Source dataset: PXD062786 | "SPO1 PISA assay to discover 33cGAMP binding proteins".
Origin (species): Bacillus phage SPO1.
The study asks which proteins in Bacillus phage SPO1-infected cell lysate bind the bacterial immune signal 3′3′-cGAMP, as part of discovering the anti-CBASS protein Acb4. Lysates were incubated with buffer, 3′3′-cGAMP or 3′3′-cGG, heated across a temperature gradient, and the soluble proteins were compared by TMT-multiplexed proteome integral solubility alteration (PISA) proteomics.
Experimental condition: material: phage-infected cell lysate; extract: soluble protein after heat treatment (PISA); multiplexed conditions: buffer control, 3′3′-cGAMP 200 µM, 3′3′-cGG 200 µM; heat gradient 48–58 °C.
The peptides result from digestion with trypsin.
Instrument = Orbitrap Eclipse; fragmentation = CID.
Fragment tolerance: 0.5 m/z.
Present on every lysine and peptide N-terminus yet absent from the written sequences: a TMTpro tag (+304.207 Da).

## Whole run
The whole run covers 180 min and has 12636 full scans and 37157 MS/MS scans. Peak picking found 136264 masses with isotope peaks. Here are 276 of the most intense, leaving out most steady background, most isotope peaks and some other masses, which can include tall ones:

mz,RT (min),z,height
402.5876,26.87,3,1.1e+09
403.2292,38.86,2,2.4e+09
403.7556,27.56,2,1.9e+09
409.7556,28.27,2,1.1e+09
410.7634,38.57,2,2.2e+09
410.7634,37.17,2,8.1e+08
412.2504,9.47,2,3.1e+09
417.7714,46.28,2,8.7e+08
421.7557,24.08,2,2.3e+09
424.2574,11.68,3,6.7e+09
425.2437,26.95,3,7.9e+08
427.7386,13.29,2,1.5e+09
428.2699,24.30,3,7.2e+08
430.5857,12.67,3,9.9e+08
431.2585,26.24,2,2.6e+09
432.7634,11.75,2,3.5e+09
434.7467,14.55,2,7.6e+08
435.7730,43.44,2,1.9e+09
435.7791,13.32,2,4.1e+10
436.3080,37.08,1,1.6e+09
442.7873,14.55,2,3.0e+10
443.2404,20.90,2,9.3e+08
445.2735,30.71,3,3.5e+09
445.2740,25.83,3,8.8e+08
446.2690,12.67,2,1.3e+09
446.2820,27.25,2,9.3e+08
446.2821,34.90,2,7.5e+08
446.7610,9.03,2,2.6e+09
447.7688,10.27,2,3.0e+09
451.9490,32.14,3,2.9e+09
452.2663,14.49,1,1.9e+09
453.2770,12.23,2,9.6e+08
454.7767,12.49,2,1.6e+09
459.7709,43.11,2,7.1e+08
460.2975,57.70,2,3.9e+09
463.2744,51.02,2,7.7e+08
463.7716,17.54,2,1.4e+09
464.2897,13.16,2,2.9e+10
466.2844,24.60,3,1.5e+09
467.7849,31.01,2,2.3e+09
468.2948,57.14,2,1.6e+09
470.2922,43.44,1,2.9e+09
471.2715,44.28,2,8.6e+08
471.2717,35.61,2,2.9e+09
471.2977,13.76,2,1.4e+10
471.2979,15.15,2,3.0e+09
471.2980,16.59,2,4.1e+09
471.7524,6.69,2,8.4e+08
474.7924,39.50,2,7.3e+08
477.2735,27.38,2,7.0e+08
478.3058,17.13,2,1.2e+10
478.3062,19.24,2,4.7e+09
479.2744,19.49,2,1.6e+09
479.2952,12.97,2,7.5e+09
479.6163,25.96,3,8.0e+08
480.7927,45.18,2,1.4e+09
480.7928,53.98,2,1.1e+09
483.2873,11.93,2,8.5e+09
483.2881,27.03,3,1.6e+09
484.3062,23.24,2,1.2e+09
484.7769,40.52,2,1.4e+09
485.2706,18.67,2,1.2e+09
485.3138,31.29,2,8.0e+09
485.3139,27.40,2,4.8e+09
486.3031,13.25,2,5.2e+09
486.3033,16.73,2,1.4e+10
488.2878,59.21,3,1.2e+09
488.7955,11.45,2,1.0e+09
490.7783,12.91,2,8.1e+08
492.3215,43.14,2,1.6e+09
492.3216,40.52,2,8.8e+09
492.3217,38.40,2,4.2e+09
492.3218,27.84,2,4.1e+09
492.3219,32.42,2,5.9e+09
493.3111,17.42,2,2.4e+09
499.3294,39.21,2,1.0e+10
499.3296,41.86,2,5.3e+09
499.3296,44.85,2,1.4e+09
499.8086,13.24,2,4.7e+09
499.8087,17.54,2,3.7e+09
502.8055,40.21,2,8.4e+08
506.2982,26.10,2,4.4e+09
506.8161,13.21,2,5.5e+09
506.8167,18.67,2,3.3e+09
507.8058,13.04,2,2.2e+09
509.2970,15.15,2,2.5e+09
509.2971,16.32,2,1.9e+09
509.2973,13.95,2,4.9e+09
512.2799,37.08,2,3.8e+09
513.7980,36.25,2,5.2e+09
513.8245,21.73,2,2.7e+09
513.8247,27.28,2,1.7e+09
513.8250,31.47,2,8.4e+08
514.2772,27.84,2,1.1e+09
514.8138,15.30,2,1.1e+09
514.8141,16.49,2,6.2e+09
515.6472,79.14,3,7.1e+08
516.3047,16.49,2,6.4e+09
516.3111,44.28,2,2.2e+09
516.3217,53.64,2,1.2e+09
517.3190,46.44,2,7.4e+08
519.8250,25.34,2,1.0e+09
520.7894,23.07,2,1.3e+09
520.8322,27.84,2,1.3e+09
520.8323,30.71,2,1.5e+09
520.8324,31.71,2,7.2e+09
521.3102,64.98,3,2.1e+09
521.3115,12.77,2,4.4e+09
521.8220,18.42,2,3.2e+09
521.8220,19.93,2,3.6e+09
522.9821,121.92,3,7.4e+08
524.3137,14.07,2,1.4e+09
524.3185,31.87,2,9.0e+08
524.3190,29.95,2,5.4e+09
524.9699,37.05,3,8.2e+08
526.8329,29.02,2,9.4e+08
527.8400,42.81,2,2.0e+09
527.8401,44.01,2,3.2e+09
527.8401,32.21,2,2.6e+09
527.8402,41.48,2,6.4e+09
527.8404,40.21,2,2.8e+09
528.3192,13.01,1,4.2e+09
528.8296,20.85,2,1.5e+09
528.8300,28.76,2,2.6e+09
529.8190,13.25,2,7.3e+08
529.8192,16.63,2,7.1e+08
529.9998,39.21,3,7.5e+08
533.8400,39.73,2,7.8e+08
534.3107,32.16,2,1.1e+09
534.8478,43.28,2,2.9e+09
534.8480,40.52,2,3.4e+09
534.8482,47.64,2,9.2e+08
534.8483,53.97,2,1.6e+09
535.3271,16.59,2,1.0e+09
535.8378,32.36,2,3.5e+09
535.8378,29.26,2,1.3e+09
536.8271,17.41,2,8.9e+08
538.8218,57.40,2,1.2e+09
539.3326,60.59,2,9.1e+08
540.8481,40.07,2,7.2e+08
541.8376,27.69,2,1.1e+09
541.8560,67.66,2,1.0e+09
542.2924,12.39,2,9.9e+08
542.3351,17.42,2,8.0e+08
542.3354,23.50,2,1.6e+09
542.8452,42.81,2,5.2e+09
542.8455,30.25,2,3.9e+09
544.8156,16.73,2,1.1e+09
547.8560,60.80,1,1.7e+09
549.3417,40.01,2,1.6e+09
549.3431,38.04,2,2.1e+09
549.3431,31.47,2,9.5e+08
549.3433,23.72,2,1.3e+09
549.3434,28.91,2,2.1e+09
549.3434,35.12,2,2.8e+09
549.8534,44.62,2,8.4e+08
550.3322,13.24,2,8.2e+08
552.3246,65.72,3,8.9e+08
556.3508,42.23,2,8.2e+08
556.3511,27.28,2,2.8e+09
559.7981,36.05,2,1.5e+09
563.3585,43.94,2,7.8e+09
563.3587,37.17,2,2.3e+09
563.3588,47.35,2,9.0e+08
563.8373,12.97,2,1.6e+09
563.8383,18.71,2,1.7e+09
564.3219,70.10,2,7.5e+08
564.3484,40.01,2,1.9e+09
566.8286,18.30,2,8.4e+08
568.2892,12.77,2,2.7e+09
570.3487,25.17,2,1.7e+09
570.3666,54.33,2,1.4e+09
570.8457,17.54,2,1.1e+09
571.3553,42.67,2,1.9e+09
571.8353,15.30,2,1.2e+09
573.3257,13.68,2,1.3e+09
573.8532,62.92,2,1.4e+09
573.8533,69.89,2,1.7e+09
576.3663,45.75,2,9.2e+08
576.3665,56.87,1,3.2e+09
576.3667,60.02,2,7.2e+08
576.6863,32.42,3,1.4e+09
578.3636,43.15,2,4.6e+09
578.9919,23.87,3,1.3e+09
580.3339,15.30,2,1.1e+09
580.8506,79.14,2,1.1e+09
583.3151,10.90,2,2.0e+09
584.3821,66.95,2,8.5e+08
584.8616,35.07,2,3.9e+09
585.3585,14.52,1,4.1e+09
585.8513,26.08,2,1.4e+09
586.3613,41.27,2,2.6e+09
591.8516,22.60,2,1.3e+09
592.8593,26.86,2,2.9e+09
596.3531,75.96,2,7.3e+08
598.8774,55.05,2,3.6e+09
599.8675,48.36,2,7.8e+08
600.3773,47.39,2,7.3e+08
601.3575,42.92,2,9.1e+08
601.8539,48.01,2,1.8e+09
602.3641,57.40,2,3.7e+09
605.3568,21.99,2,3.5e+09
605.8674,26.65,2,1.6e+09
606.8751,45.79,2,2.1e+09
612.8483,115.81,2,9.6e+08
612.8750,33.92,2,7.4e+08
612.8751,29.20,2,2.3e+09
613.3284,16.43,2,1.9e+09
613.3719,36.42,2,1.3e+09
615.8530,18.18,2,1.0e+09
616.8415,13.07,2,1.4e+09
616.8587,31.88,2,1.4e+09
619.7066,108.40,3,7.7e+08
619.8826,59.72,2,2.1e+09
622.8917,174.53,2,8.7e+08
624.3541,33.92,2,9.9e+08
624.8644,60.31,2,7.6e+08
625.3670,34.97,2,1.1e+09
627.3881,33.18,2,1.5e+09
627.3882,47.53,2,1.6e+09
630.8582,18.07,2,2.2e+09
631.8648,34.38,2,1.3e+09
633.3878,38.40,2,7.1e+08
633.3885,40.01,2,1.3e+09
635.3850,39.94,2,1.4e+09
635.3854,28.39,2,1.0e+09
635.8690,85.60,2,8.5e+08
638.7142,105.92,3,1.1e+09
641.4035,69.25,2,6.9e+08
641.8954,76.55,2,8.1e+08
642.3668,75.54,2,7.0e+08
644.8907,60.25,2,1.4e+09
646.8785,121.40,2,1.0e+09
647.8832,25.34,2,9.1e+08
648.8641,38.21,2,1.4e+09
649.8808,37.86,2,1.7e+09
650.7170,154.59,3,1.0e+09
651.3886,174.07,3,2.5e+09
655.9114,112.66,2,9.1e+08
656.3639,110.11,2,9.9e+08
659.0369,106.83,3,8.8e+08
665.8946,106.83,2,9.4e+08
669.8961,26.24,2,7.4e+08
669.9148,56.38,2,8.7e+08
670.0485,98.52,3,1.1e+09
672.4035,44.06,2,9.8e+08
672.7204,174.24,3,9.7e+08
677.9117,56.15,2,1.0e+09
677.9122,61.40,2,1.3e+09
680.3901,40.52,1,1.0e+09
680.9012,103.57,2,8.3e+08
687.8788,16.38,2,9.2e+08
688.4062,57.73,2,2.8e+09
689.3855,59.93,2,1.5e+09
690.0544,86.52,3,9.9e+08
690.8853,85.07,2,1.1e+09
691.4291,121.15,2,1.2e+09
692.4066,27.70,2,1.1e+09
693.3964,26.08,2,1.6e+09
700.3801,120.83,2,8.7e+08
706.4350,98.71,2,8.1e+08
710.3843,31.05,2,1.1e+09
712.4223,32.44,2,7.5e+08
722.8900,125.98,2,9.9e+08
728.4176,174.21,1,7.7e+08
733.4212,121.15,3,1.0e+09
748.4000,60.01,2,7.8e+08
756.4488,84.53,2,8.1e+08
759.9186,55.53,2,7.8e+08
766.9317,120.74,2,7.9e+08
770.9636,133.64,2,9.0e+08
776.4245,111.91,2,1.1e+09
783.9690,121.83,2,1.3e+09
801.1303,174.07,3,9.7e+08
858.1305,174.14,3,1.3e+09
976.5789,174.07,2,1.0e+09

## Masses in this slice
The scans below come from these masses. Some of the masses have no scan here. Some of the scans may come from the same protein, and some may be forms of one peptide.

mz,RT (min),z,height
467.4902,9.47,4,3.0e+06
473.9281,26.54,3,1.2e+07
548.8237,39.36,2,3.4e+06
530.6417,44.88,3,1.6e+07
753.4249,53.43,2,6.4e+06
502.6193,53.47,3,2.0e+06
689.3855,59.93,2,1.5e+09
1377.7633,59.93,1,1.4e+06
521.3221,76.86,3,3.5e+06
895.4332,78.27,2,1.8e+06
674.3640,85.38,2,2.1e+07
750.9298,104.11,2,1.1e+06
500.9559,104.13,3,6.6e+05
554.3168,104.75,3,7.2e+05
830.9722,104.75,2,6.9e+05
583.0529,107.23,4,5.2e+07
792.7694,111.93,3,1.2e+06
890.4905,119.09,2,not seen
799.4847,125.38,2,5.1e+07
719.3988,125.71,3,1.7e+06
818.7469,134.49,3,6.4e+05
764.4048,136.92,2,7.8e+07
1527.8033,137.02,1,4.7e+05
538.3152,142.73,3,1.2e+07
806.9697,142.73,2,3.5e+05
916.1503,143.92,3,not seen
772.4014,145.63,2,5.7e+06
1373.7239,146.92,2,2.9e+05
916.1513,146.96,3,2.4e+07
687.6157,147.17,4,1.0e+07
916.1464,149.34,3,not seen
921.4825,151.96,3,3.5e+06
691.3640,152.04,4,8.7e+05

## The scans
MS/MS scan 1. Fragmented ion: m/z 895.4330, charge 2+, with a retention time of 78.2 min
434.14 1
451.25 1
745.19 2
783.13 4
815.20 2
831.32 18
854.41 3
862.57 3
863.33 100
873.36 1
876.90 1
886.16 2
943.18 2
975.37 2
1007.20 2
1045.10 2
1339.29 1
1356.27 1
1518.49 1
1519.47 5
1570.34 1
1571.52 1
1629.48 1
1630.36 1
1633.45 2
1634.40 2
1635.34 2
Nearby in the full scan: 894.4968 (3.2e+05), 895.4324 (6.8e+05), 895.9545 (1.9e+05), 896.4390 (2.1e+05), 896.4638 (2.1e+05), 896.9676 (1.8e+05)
Candidates: {"EAYDM[+15.9949]DM[+15.9949]FK": "highly likely"}
Annotation: {"y_3": 745.19, "b_4": 783.13}

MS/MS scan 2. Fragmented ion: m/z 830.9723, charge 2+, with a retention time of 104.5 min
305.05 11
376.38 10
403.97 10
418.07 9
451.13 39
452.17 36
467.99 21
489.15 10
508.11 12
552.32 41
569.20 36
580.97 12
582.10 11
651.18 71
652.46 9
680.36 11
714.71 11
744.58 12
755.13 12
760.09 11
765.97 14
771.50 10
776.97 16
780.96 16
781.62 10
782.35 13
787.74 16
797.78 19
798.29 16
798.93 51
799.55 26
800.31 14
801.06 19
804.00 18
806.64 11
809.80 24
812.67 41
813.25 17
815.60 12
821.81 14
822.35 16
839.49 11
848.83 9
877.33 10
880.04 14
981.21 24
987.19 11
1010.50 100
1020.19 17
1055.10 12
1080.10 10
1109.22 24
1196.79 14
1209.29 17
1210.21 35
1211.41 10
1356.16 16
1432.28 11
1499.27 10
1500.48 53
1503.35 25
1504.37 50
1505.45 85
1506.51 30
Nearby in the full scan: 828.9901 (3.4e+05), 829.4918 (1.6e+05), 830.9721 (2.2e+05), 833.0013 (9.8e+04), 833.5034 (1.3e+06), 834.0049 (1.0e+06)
Candidates: {"FEVTNDVTK": "almost certain"}
Annotation: {"y_1": 451.13, "y_2": 552.32, "b_2": 580.97, "y_3": 651.18, "b_3": 680.36, "parent-H2O²⁺": 821.81, "b_5-H2O": 877.33, "y_5": 880.04, "y_6": 981.21, "b_6": 1010.50, "b_7": 1109.22, "y_8": 1209.29, "b_8": 1210.21}

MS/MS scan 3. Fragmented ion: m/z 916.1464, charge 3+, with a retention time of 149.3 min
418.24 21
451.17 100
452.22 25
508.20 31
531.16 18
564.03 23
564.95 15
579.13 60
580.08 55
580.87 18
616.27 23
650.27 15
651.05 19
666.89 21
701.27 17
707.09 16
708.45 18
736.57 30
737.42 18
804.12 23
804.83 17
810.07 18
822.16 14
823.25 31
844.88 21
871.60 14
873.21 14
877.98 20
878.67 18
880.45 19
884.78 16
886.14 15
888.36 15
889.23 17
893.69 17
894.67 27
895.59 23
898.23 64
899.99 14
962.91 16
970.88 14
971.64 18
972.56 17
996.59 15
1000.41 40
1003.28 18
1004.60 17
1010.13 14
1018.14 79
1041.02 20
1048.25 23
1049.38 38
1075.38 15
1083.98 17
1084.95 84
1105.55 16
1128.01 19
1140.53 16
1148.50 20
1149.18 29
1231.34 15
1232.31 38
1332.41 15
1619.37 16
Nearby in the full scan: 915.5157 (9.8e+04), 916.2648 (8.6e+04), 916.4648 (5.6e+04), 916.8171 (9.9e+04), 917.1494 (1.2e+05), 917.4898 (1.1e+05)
Candidates: {"ILSESGLNITSAESM[+15.9949]ADGAQK": "almost certain"}
Annotation: {"b_1": 418.24, "y_1": 451.17, "y_1 13C": 452.22, "b_2": 531.16, "y_2": 579.13, "y_3": 650.27, "b_10²⁺": 666.89, "b_11-H2O²⁺": 701.27, "y_5": 822.16, "b_14-H2O²⁺": 844.88, "b_16²⁺": 962.91, "y_17²⁺": 1000.41, "b_7": 1004.60, "b_18²⁺": 1049.38, "b_19²⁺": 1084.95, "b_20²⁺": 1148.50}

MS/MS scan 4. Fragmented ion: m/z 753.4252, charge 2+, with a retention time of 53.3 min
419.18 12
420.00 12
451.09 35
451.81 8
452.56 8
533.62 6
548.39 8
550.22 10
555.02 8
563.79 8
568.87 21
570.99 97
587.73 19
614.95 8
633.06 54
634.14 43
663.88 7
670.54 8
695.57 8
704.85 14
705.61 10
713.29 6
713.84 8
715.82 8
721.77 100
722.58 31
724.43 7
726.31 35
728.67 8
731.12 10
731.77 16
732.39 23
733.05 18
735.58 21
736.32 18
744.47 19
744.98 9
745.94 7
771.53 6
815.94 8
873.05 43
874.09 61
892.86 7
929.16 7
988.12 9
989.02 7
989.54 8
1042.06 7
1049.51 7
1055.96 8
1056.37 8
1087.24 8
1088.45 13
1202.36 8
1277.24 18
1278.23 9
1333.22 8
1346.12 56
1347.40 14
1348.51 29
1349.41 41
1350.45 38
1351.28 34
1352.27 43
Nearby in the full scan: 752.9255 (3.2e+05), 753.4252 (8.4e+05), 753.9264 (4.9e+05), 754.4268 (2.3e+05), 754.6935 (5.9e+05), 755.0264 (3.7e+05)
Candidates: {"NVDGTTYK": "highly likely"}
Annotation: {"b_1": 419.18, "y_1": 451.09, "b_3-H2O": 614.95, "b_3": 633.06, "parent-H2O²⁺": 744.47, "y_5": 873.05, "y_6": 988.12, "y_6 13C": 989.02, "y_7": 1087.24}

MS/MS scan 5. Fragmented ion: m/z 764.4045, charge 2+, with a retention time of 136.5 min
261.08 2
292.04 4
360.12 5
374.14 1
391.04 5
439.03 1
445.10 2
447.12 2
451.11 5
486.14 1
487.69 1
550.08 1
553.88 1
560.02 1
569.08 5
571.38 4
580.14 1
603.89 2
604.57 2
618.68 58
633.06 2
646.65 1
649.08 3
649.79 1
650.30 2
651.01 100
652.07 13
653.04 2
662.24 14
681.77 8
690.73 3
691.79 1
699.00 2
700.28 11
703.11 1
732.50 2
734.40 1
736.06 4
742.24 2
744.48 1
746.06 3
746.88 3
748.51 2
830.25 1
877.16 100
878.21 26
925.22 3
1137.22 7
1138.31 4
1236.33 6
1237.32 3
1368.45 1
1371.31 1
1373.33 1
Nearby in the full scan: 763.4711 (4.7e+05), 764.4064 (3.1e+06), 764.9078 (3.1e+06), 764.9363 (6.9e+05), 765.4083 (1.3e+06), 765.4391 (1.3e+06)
Candidates: {"QM[+15.9949]ALLPYVSGE": "almost certain"}
Annotation: {"y_3": 292.04, "y_4": 391.04, "y_6 or b_3": 651.01, "a_4": 736.06, "y_8": 877.16, "y_8 13C": 878.21, "b_7": 1137.22, "b_7 13C": 1138.31, "b_8": 1236.33, "b_8 13C": 1237.32}

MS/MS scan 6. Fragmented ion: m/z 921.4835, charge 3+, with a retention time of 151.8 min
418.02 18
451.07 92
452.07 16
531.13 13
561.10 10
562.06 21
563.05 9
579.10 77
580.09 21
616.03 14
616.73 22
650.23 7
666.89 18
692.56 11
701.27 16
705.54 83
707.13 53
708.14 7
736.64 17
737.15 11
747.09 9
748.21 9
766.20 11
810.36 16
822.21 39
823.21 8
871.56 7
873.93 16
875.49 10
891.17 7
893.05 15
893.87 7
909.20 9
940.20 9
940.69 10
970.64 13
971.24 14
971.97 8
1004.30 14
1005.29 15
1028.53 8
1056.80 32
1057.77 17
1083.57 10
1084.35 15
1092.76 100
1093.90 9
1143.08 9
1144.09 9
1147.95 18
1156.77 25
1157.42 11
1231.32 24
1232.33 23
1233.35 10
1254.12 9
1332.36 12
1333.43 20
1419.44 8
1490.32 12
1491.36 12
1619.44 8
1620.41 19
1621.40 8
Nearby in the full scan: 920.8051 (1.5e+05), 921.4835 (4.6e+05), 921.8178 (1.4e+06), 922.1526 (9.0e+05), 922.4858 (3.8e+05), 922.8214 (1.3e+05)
Against scan 3, this peptide measures about 16.01 Da heavier. Shared peaks include that scan's b_1, b_2, b_7, b_10²⁺, y_1, y_2, y_3 and y_5. Shifted by that mass, divided by the ion's charge: that scan's b_16²⁺ to 971.24, b_19²⁺ to 1092.76.
Candidates: {"ILSESGLNITSAESM[+31.9898]ADGAQK": "highly likely"}
Annotation: {"b_1": 418.02, "y_1": 451.07, "y_1 13C": 452.07, "b_2": 531.13, "y_2-H2O": 561.10, "y_2-NH3": 562.06, "y_2-NH3 13C": 563.05, "y_2": 579.10, "y_2 13C": 580.09, "y_3": 650.23, "b_10²⁺": 666.89, "b_11-H2O²⁺": 701.27, "y_4": 707.13, "y_4 13C": 708.14, "b_12-H2O²⁺": 736.64, "b_4": 747.09, "y_12²⁺": 766.20, "b_13²⁺": 810.36, "y_5": 822.21, "b_6": 891.17, "b_16²⁺": 971.24, "b_7": 1004.30, "b_17²⁺": 1028.53, "b_18²⁺": 1056.80, "b_19²⁺": 1092.76, "b_11": 1419.44, "b_13": 1619.44}

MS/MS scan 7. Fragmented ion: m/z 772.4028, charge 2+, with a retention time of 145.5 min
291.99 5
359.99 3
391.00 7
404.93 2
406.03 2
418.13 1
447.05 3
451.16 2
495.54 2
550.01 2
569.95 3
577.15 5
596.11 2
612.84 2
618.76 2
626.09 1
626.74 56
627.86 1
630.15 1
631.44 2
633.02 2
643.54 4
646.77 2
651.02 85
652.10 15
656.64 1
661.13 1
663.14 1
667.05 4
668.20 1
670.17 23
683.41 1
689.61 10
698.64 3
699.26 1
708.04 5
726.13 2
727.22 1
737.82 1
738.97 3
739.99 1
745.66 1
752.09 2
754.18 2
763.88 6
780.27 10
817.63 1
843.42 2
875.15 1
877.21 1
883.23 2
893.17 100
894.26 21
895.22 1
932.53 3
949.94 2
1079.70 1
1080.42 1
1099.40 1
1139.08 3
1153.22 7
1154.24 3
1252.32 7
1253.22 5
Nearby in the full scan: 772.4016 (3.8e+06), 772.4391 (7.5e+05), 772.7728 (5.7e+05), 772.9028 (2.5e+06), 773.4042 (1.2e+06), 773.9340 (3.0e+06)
Compared with scan 5, this peptide measures about 16.00 Da heavier. Recurring here: scan 5's y_3 and y_4. Moved by the same mass: scan 5's b_7 to 1153.22, b_8 to 1252.32.
Candidates: {"QM[+31.9898]ALLPYVSGE": "highly likely"}
Annotation: {"y_3": 291.99, "y_4": 391.00, "y_6": 651.02, "y_6 13C": 652.10, "b_3": 667.05, "b_3 13C": 668.20, "b_4": 780.27, "b_5": 893.17, "b_5 13C": 894.26, "b_7": 1153.22, "b_7 13C": 1154.24, "b_8": 1252.32, "b_8 13C": 1253.22}

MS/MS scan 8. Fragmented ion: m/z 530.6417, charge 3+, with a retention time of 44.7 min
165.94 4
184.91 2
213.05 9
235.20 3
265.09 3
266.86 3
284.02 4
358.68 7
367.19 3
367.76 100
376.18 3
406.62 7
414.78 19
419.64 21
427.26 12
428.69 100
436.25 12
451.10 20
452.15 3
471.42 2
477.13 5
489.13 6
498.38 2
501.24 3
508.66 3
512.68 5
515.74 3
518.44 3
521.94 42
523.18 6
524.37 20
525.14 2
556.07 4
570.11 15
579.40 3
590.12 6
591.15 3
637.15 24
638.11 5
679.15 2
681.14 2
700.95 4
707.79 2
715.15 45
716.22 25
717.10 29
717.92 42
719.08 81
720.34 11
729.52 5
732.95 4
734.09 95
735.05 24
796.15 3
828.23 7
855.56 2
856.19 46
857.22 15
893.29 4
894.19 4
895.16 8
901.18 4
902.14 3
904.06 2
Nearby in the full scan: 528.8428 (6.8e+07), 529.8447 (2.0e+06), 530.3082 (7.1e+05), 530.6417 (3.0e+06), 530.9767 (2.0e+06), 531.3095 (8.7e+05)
Candidates: {"ALTEHPDAK": "almost certain"}
Annotation: {"y_4²⁺ or y_7³⁺": 367.76, "b_1": 376.18, "b_5-H2O²⁺": 419.64, "y_5-H2O²⁺": 427.26, "b_5²⁺": 428.69, "y_5²⁺": 436.25, "y_1": 451.10, "y_1 13C": 452.15, "b_6²⁺": 477.13, "b_2": 489.13, "y_2": 521.94, "parent-H2O³⁺": 524.37, "b_8²⁺": 570.11, "b_3": 590.12, "b_3 13C": 591.15, "y_3": 637.15, "y_3 13C": 638.11, "y_4-NH3": 717.10, "b_4": 719.08, "y_4": 734.09, "y_4 13C": 735.05, "b_5": 856.19, "b_5 13C": 857.22}

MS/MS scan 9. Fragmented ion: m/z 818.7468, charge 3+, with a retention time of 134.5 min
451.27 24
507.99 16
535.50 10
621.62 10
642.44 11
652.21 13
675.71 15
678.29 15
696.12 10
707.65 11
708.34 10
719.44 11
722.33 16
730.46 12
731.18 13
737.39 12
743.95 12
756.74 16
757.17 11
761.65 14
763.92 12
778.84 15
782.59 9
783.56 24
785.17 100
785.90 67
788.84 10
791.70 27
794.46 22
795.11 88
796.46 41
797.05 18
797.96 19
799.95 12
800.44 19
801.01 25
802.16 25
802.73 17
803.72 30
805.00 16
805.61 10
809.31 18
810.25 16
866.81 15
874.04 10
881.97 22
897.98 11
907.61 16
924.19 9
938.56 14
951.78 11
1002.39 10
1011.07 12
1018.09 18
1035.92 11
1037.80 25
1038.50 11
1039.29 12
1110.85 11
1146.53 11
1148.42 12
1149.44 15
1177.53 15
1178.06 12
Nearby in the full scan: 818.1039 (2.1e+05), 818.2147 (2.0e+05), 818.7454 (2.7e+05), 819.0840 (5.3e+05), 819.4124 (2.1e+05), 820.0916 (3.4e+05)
Candidates: unknown

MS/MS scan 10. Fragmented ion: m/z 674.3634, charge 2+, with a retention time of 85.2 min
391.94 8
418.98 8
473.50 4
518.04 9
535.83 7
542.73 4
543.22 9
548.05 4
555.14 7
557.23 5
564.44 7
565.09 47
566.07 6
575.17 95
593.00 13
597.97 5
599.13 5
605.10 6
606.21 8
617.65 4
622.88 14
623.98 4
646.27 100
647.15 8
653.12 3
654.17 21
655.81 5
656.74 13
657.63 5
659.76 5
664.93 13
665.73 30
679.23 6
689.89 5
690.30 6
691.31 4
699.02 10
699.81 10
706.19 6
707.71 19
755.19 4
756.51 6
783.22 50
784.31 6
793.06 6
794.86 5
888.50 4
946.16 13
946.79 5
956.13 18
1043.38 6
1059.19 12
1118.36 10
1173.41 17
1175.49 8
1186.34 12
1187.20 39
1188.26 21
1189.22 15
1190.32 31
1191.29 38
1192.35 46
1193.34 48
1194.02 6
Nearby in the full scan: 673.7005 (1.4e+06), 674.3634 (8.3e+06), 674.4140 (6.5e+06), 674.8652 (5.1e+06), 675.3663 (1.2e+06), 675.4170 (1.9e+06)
Candidates: {"SYVEYLNR": "almost certain"}
Annotation: {"b_1": 391.94, "y_4-NH3": 548.05, "b_2": 555.14, "y_4": 565.09, "y_4 13C": 566.07, "b_3": 654.17, "a_4": 755.19, "b_4": 783.22, "b_4 13C": 784.31, "b_5": 946.16, "b_7": 1173.41}

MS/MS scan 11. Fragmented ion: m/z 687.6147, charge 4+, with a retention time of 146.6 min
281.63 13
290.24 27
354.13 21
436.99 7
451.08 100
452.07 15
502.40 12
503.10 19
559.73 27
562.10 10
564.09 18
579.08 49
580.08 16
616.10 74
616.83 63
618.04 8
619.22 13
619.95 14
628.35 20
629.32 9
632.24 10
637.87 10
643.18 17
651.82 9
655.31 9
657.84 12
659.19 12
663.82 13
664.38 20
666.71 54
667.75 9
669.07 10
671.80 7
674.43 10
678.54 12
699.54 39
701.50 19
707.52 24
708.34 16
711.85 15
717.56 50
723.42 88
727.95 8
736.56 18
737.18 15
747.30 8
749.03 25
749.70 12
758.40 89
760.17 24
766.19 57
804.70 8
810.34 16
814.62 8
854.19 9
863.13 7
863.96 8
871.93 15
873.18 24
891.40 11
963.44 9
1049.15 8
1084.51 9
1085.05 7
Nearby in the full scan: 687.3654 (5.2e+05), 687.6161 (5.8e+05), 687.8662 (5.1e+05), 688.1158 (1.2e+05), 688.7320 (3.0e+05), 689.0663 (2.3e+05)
Candidates: {"ILSESGLNITSAESM[+15.9949]ADGAQK as its M+1 isotope": "almost certain"}
Annotation: {"y_2²⁺": 290.24, "y_4²⁺": 354.13, "y_1": 451.08, "y_1 13C": 452.07, "y_2": 579.08, "y_2 13C": 580.08, "y_3-H2O": 632.24, "b_10-H2O²⁺": 657.84, "y_10²⁺": 664.38, "b_10²⁺": 666.71, "y_11²⁺ or y_4": 707.52, "b_4": 747.30, "y_12²⁺": 758.40, "b_13²⁺": 810.34, "y_13²⁺": 814.62, "y_14²⁺": 871.93, "b_6": 891.40, "b_18²⁺": 1049.15, "b_19²⁺": 1084.51}

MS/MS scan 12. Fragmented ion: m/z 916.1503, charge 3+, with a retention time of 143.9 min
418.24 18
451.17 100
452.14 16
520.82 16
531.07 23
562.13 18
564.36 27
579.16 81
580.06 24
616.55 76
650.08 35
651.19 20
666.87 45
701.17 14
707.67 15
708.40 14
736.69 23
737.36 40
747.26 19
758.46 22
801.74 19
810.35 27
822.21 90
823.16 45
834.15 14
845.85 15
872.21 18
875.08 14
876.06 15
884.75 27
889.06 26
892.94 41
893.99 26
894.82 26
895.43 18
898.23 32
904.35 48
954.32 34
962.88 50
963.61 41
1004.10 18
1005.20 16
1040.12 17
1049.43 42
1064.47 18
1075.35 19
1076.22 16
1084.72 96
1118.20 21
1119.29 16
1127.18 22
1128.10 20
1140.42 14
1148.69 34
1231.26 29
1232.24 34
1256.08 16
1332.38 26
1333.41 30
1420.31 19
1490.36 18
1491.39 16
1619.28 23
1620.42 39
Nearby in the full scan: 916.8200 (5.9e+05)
Same precursor as scan 3, but 5 min earlier. Recurring here: that scan's b_16²⁺, b_18²⁺, b_19²⁺, b_20²⁺, y_1, y_2, y_3 and y_5.
Candidates: {"ILSESGLNITSAESM[+15.9949]ADGAQK": "almost certain"}
Annotation: {"b_1": 418.24, "y_1": 451.17, "y_1 13C": 452.14, "y_7²⁺": 520.82, "b_2": 531.07, "y_2-NH3": 562.13, "y_8²⁺": 564.36, "y_2": 579.16, "y_2 13C": 580.06, "y_3": 650.08, "y_3 13C": 651.19, "b_10²⁺": 666.87, "b_11-H2O²⁺": 701.17, "y_11²⁺": 707.67, "b_12-H2O²⁺": 736.69, "b_4": 747.26, "y_12²⁺": 758.46, "b_13²⁺": 810.35, "y_5": 822.21, "y_5 13C": 823.16, "b_5": 834.15, "y_14²⁺": 872.21, "b_16²⁺": 962.88, "y_7 or b_18-H2O²⁺": 1040.12, "b_18²⁺": 1049.43, "b_19-H2O²⁺": 1075.35, "b_19²⁺": 1084.72, "y_8": 1127.18, "y_8 13C": 1128.10, "b_20²⁺": 1148.69, "b_10": 1332.38}

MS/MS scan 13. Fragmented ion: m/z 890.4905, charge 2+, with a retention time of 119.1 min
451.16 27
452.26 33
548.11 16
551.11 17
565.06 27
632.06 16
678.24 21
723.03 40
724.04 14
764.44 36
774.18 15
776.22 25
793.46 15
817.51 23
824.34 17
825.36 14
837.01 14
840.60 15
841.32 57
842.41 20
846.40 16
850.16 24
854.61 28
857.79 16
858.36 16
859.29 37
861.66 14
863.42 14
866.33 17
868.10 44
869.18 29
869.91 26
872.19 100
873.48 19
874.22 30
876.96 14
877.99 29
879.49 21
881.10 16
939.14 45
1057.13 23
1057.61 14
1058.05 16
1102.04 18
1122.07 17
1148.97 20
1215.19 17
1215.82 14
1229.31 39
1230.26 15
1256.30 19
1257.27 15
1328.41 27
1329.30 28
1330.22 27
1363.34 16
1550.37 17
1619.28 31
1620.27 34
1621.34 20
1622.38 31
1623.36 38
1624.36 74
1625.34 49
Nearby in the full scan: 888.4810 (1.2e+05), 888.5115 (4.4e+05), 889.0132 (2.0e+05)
Candidates: {"FVGDTDYINK": "almost certain"}
Annotation: {"y_1": 451.16, "b_1": 452.26, "y_2-NH3": 548.11, "b_2": 551.11, "y_2": 565.06, "y_3": 678.24, "b_4": 723.03, "b_4 13C": 724.04, "b_5 or y_4-NH3": 824.34, "y_4": 841.32, "y_4 13C": 842.41, "parent-H2O²⁺": 881.10, "b_6": 939.14, "y_6": 1057.13, "b_8": 1215.19, "y_8": 1229.31, "y_8 13C": 1230.26, "y_9": 1328.41, "b_9": 1329.30, "b_9 13C": 1330.22}

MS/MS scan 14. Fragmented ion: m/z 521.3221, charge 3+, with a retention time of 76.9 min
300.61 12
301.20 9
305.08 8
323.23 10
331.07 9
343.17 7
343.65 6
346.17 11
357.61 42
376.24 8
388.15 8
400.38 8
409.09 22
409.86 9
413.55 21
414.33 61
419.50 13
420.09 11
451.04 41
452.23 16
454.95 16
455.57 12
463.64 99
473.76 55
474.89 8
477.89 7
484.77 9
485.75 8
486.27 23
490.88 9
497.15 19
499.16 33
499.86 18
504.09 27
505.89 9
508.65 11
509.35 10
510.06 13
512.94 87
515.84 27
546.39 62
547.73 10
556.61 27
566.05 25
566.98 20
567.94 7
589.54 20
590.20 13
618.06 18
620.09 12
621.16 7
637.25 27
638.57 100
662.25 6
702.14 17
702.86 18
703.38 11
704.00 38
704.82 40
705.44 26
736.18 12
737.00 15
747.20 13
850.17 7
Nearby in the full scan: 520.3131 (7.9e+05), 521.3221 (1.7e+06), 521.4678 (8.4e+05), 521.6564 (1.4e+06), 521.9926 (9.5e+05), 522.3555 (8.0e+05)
Candidates: {"ASHILVADK": "almost certain"}
Annotation: {"b_3²⁺": 300.61, "b_4²⁺": 357.61, "b_1": 376.24, "b_5²⁺": 413.55, "y_1": 451.04, "y_1 13C": 452.23, "b_6²⁺": 463.64, "b_7²⁺": 499.16, "y_2": 566.05, "y_3": 637.25, "y_4": 736.18}

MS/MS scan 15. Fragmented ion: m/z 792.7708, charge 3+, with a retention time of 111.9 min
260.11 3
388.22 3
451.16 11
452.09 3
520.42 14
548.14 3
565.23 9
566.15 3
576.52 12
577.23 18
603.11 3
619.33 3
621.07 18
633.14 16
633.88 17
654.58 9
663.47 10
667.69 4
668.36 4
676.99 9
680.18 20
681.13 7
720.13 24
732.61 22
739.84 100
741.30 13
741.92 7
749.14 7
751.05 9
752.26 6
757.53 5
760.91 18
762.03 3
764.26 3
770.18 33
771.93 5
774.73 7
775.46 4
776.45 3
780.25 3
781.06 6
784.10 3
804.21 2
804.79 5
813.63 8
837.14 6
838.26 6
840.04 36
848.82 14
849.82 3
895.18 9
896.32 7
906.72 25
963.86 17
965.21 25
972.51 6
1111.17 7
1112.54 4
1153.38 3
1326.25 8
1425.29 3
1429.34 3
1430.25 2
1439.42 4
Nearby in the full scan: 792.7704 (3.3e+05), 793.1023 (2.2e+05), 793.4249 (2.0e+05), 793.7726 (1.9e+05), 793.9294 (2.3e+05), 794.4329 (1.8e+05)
Candidates: {"HIDQLQIISEGSADNK": "almost certain"}
Annotation: {"y_1": 451.16, "y_1 13C": 452.09, "b_6²⁺": 520.42, "y_2-NH3": 548.14, "y_2": 565.23, "y_2 13C": 566.15, "b_7²⁺": 577.23, "b_8²⁺": 633.14, "b_9-H2O²⁺": 667.69, "b_9²⁺": 676.99, "y_3": 680.18, "y_3 13C": 681.13, "b_10²⁺": 741.30, "b_11-H2O²⁺": 760.91, "b_11²⁺": 770.18, "b_4-H2O": 780.25, "y_5": 838.26, "b_13-H2O²⁺": 840.04, "b_13²⁺": 848.82, "y_6": 895.18, "b_14²⁺": 906.72, "b_15²⁺": 963.86}

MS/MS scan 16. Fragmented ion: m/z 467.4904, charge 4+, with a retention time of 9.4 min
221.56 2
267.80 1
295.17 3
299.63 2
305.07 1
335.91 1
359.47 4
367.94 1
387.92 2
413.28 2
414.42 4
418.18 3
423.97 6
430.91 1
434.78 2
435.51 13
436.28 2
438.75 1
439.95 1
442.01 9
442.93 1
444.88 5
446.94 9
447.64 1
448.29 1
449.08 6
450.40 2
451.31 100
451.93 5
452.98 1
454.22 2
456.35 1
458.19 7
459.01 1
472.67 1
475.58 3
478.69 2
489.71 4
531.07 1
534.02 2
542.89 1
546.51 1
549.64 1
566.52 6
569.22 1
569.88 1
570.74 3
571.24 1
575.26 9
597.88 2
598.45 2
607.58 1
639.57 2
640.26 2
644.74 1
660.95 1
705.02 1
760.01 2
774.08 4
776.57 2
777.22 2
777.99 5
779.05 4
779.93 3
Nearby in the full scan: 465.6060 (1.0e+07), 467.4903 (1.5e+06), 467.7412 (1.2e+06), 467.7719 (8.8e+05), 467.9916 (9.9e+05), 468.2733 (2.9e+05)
Candidates: {"HM[+15.9949]EGNTAAHM[+15.9949]K": "almost certain"}
Annotation: {"b_1": 442.01, "b_1 13C": 442.93, "y_1": 451.31, "y_6²⁺": 489.71, "y_8²⁺": 575.26}

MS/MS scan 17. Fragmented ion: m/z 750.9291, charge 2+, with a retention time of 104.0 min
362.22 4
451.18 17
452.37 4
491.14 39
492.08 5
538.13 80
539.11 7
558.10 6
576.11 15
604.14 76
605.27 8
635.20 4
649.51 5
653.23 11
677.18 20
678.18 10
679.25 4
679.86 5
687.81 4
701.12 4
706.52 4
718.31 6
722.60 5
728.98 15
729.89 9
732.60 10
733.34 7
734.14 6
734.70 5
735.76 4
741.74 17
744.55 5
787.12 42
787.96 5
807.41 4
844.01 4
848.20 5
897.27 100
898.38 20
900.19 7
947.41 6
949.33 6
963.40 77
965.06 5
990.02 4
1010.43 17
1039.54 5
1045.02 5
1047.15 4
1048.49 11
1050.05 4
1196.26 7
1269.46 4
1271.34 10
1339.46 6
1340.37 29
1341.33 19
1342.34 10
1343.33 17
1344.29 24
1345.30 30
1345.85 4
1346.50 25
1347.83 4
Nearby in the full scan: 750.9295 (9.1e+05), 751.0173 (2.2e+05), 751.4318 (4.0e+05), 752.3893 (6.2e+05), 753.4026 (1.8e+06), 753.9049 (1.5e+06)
Candidates: {"GEIPFDSK": "almost certain"}
Annotation: {"b_1": 362.22, "y_1": 451.18, "y_1 13C": 452.37, "b_2": 491.14, "b_2 13C": 492.08, "y_2": 538.13, "y_2 13C": 539.11, "a_3": 576.11, "b_3": 604.14, "b_3 13C": 605.27, "y_3-H2O": 635.20, "y_3": 653.23, "parent-H2O²⁺": 741.74, "b_5": 848.20, "y_5": 897.27, "y_5 13C": 898.38, "b_6": 963.40, "y_6": 1010.43}

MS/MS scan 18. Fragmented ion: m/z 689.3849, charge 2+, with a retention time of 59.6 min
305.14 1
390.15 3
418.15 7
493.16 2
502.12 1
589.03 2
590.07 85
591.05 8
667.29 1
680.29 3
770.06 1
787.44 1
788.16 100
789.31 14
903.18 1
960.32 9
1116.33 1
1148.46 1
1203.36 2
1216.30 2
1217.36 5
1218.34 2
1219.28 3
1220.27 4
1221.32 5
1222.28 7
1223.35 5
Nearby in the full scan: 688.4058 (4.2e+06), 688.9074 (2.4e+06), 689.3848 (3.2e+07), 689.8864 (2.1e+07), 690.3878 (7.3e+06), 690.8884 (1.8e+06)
Candidates: {"IGDPSQTISR": "almost certain"}
Annotation: {"a_1": 390.15, "b_1": 418.15, "b_3": 590.07, "b_3 13C": 591.05, "parent-H2O²⁺": 680.29, "y_7": 788.16, "y_7 13C": 789.31, "y_9": 960.32, "b_8": 1116.33, "b_9": 1203.36}

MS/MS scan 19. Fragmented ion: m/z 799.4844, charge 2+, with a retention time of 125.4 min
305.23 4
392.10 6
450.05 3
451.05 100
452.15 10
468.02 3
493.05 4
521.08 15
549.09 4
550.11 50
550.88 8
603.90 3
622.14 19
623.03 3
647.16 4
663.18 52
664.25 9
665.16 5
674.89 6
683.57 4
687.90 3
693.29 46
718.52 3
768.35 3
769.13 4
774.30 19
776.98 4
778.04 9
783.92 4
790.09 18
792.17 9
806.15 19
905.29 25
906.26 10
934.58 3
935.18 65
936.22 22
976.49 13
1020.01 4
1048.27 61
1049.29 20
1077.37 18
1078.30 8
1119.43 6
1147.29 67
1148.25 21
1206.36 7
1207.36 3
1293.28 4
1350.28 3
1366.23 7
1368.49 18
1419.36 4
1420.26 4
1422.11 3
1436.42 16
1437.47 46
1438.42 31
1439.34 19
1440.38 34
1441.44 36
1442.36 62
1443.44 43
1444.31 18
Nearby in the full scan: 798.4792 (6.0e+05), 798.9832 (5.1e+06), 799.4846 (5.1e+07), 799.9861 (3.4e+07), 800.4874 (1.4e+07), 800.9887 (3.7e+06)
Candidates: {"SETALELVK": "almost certain"}
Annotation: {"b_1": 392.10, "y_1": 451.05, "y_1 13C": 452.15, "a_2": 493.05, "b_2": 521.08, "y_2": 550.11, "b_3": 622.14, "b_3 13C": 623.03, "y_3": 663.18, "y_3 13C": 664.25, "y_4-H2O": 774.30, "parent-H2O²⁺": 790.09, "y_4": 792.17, "b_5": 806.15, "y_5": 905.29, "y_5 13C": 906.26, "b_6": 935.18, "b_6 13C": 936.22, "y_6": 976.49, "b_7": 1048.27, "b_7 13C": 1049.29, "y_7": 1077.37, "y_7 13C": 1078.30, "a_8": 1119.43, "b_8": 1147.29, "b_8 13C": 1148.25, "y_8": 1206.36, "y_8 13C": 1207.36}

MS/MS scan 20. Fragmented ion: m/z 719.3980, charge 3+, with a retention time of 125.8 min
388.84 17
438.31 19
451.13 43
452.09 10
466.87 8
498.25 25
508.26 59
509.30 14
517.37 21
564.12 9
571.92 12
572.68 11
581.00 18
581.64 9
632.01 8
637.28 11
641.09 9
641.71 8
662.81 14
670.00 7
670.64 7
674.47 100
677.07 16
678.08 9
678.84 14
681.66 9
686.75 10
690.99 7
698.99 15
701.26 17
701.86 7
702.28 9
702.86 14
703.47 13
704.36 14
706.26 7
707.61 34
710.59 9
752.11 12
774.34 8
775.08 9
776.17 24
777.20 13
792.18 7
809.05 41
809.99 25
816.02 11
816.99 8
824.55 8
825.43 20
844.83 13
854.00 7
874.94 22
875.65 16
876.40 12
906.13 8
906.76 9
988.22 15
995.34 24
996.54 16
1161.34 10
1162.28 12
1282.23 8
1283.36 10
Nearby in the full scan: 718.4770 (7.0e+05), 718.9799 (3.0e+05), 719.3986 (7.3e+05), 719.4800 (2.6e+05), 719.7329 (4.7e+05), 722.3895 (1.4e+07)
Candidates: {"SSVVVVGTQWGDEGK": "almost certain"}
Annotation: {"y_1": 451.13, "y_1 13C": 452.09, "b_7²⁺": 466.87, "y_6²⁺": 498.25, "y_2": 508.26, "y_2 13C": 509.30, "b_8²⁺": 517.37, "b_9²⁺": 581.64, "y_9-H2O²⁺": 632.01, "y_3": 637.28, "y_9²⁺": 641.09, "b_10²⁺": 674.47, "b_4": 677.07, "b_4 13C": 678.08, "y_10²⁺": 690.99, "b_11²⁺": 702.86, "y_4": 752.11, "b_5": 776.17, "b_5 13C": 777.20, "y_5-NH3": 792.18, "y_5": 809.05, "y_5 13C": 809.99, "y_6": 995.34, "b_9": 1161.34}

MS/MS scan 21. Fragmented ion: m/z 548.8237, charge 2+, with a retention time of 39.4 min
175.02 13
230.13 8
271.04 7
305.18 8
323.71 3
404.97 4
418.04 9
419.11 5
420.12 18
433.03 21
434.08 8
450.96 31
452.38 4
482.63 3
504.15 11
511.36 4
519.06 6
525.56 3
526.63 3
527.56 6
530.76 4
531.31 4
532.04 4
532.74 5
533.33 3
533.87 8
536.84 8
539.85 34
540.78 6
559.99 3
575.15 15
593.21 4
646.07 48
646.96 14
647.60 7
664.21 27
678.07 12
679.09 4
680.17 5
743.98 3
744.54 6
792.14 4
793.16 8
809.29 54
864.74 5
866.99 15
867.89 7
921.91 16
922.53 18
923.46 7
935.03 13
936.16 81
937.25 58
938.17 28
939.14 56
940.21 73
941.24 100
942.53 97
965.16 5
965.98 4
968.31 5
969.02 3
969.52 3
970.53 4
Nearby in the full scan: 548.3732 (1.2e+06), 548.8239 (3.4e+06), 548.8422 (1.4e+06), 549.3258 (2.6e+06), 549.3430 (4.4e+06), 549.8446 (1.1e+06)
Candidates: {"QAAAYIR": "highly likely"}
Annotation: {"y_1": 175.02, "y_2-NH3": 271.04, "b_1": 433.03, "y_3": 450.96, "b_2": 504.15, "parent-H2O²⁺": 539.85, "b_3": 575.15, "y_5": 593.21, "y_6": 664.21, "b_5": 809.29}

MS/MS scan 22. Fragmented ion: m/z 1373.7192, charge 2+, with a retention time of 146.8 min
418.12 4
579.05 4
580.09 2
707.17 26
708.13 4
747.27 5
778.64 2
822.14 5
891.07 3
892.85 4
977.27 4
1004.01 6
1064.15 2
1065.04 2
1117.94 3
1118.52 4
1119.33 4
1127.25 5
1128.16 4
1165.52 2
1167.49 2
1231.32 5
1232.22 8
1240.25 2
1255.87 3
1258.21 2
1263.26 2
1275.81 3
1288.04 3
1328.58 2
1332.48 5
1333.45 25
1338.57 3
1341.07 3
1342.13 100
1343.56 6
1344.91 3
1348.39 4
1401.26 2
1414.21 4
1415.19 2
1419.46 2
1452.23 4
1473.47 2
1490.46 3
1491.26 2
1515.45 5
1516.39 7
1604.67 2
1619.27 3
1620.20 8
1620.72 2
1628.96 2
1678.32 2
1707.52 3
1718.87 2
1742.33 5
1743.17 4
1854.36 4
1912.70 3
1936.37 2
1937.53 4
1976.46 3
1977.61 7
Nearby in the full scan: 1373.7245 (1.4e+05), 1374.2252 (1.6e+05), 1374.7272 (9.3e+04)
The same neutral mass as scan 12, in a different charge state, but 3 min later. Shared peaks include scan 12's b_1, b_4, b_10, y_2, y_5 and y_8.
Candidates: {"ILSESGLNITSAESM[+15.9949]ADGAQK": "almost certain"}
Annotation: {"b_1": 418.12, "y_2": 579.05, "y_4": 707.17, "y_4 13C": 708.13, "b_4": 747.27, "y_5": 822.14, "b_6": 891.07, "b_8": 1118.52, "y_8": 1127.25, "y_8 13C": 1128.16, "b_9": 1231.32, "b_10": 1332.48, "b_11": 1419.46, "b_12-NH3": 1473.47, "b_12": 1490.46, "b_12 13C": 1491.26, "y_12": 1515.45, "y_16": 1912.70}

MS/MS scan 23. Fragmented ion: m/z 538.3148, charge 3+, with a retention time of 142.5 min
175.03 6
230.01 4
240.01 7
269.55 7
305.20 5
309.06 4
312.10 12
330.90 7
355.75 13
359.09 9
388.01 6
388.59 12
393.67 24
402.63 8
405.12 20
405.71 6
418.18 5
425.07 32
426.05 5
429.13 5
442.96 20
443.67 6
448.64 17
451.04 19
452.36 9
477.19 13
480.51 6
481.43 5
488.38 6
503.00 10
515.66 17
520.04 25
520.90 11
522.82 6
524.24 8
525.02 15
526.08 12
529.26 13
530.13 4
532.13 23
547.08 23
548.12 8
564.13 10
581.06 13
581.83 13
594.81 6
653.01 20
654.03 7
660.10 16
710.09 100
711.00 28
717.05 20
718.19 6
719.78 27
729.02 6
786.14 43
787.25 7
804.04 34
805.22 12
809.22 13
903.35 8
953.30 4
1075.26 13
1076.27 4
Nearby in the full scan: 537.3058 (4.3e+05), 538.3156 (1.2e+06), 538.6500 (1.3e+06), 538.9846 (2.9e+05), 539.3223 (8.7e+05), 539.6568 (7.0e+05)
Candidates: {"LELGSVGDIIHR": "almost certain"}
Annotation: {"y_1": 175.03, "y_4²⁺": 269.55, "y_2": 312.10, "y_6²⁺": 355.75, "y_7²⁺": 405.12, "b_1": 418.18, "y_3": 425.07, "y_3 13C": 426.05, "b_6-H2O²⁺": 442.96, "y_8²⁺": 448.64, "b_6²⁺": 452.36, "y_9²⁺": 477.19, "b_7²⁺": 480.51, "y_4-H2O": 520.04, "y_4-H2O 13C": 520.90, "parent-H2O³⁺": 532.13, "b_2": 547.08, "b_2 13C": 548.12, "b_9²⁺": 594.81, "y_5": 653.01, "y_5 13C": 654.03, "b_3": 660.10, "y_6": 710.09, "y_6 13C": 711.00, "b_4": 717.05, "b_4 13C": 718.19, "b_11²⁺": 719.78, "b_5-H2O": 786.14, "b_5-H2O 13C": 787.25, "b_5": 804.04, "b_5 13C": 805.22, "y_7": 809.22, "b_6": 903.35, "y_9": 953.30, "b_8": 1075.26, "b_8 13C": 1076.27}

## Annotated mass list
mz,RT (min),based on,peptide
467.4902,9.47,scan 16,HM[+15.9949]EGNTAAHM[+15.9949]K
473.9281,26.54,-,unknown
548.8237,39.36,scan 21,QAAAYIR
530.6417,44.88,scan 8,ALTEHPDAK
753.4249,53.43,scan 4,NVDGTTYK
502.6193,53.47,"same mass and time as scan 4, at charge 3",NVDGTTYK
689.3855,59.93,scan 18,IGDPSQTISR
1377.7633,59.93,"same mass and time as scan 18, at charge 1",IGDPSQTISR
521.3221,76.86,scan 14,ASHILVADK
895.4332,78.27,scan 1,EAYDM[+15.9949]DM[+15.9949]FK
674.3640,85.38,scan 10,SYVEYLNR
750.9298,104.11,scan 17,GEIPFDSK
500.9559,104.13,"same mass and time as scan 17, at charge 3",GEIPFDSK
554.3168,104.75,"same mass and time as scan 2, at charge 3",FEVTNDVTK
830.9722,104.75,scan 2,FEVTNDVTK
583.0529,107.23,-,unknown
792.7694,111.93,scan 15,HIDQLQIISEGSADNK
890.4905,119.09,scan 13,FVGDTDYINK
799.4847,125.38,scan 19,SETALELVK
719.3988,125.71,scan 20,SSVVVVGTQWGDEGK
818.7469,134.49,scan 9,unknown
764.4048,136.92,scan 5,QM[+15.9949]ALLPYVSGE
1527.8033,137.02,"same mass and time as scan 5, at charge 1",QM[+15.9949]ALLPYVSGE
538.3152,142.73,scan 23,LELGSVGDIIHR
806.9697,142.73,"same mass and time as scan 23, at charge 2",LELGSVGDIIHR
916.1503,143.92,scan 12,ILSESGLNITSAESM[+15.9949]ADGAQK
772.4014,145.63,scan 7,QM[+31.9898]ALLPYVSGE
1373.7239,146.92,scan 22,ILSESGLNITSAESM[+15.9949]ADGAQK
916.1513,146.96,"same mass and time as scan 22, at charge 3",ILSESGLNITSAESM[+15.9949]ADGAQK
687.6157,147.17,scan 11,ILSESGLNITSAESM[+15.9949]ADGAQK as its M+1 isotope
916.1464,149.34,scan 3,ILSESGLNITSAESM[+15.9949]ADGAQK
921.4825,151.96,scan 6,ILSESGLNITSAESM[+31.9898]ADGAQK
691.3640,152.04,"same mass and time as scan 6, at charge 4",ILSESGLNITSAESM[+31.9898]ADGAQK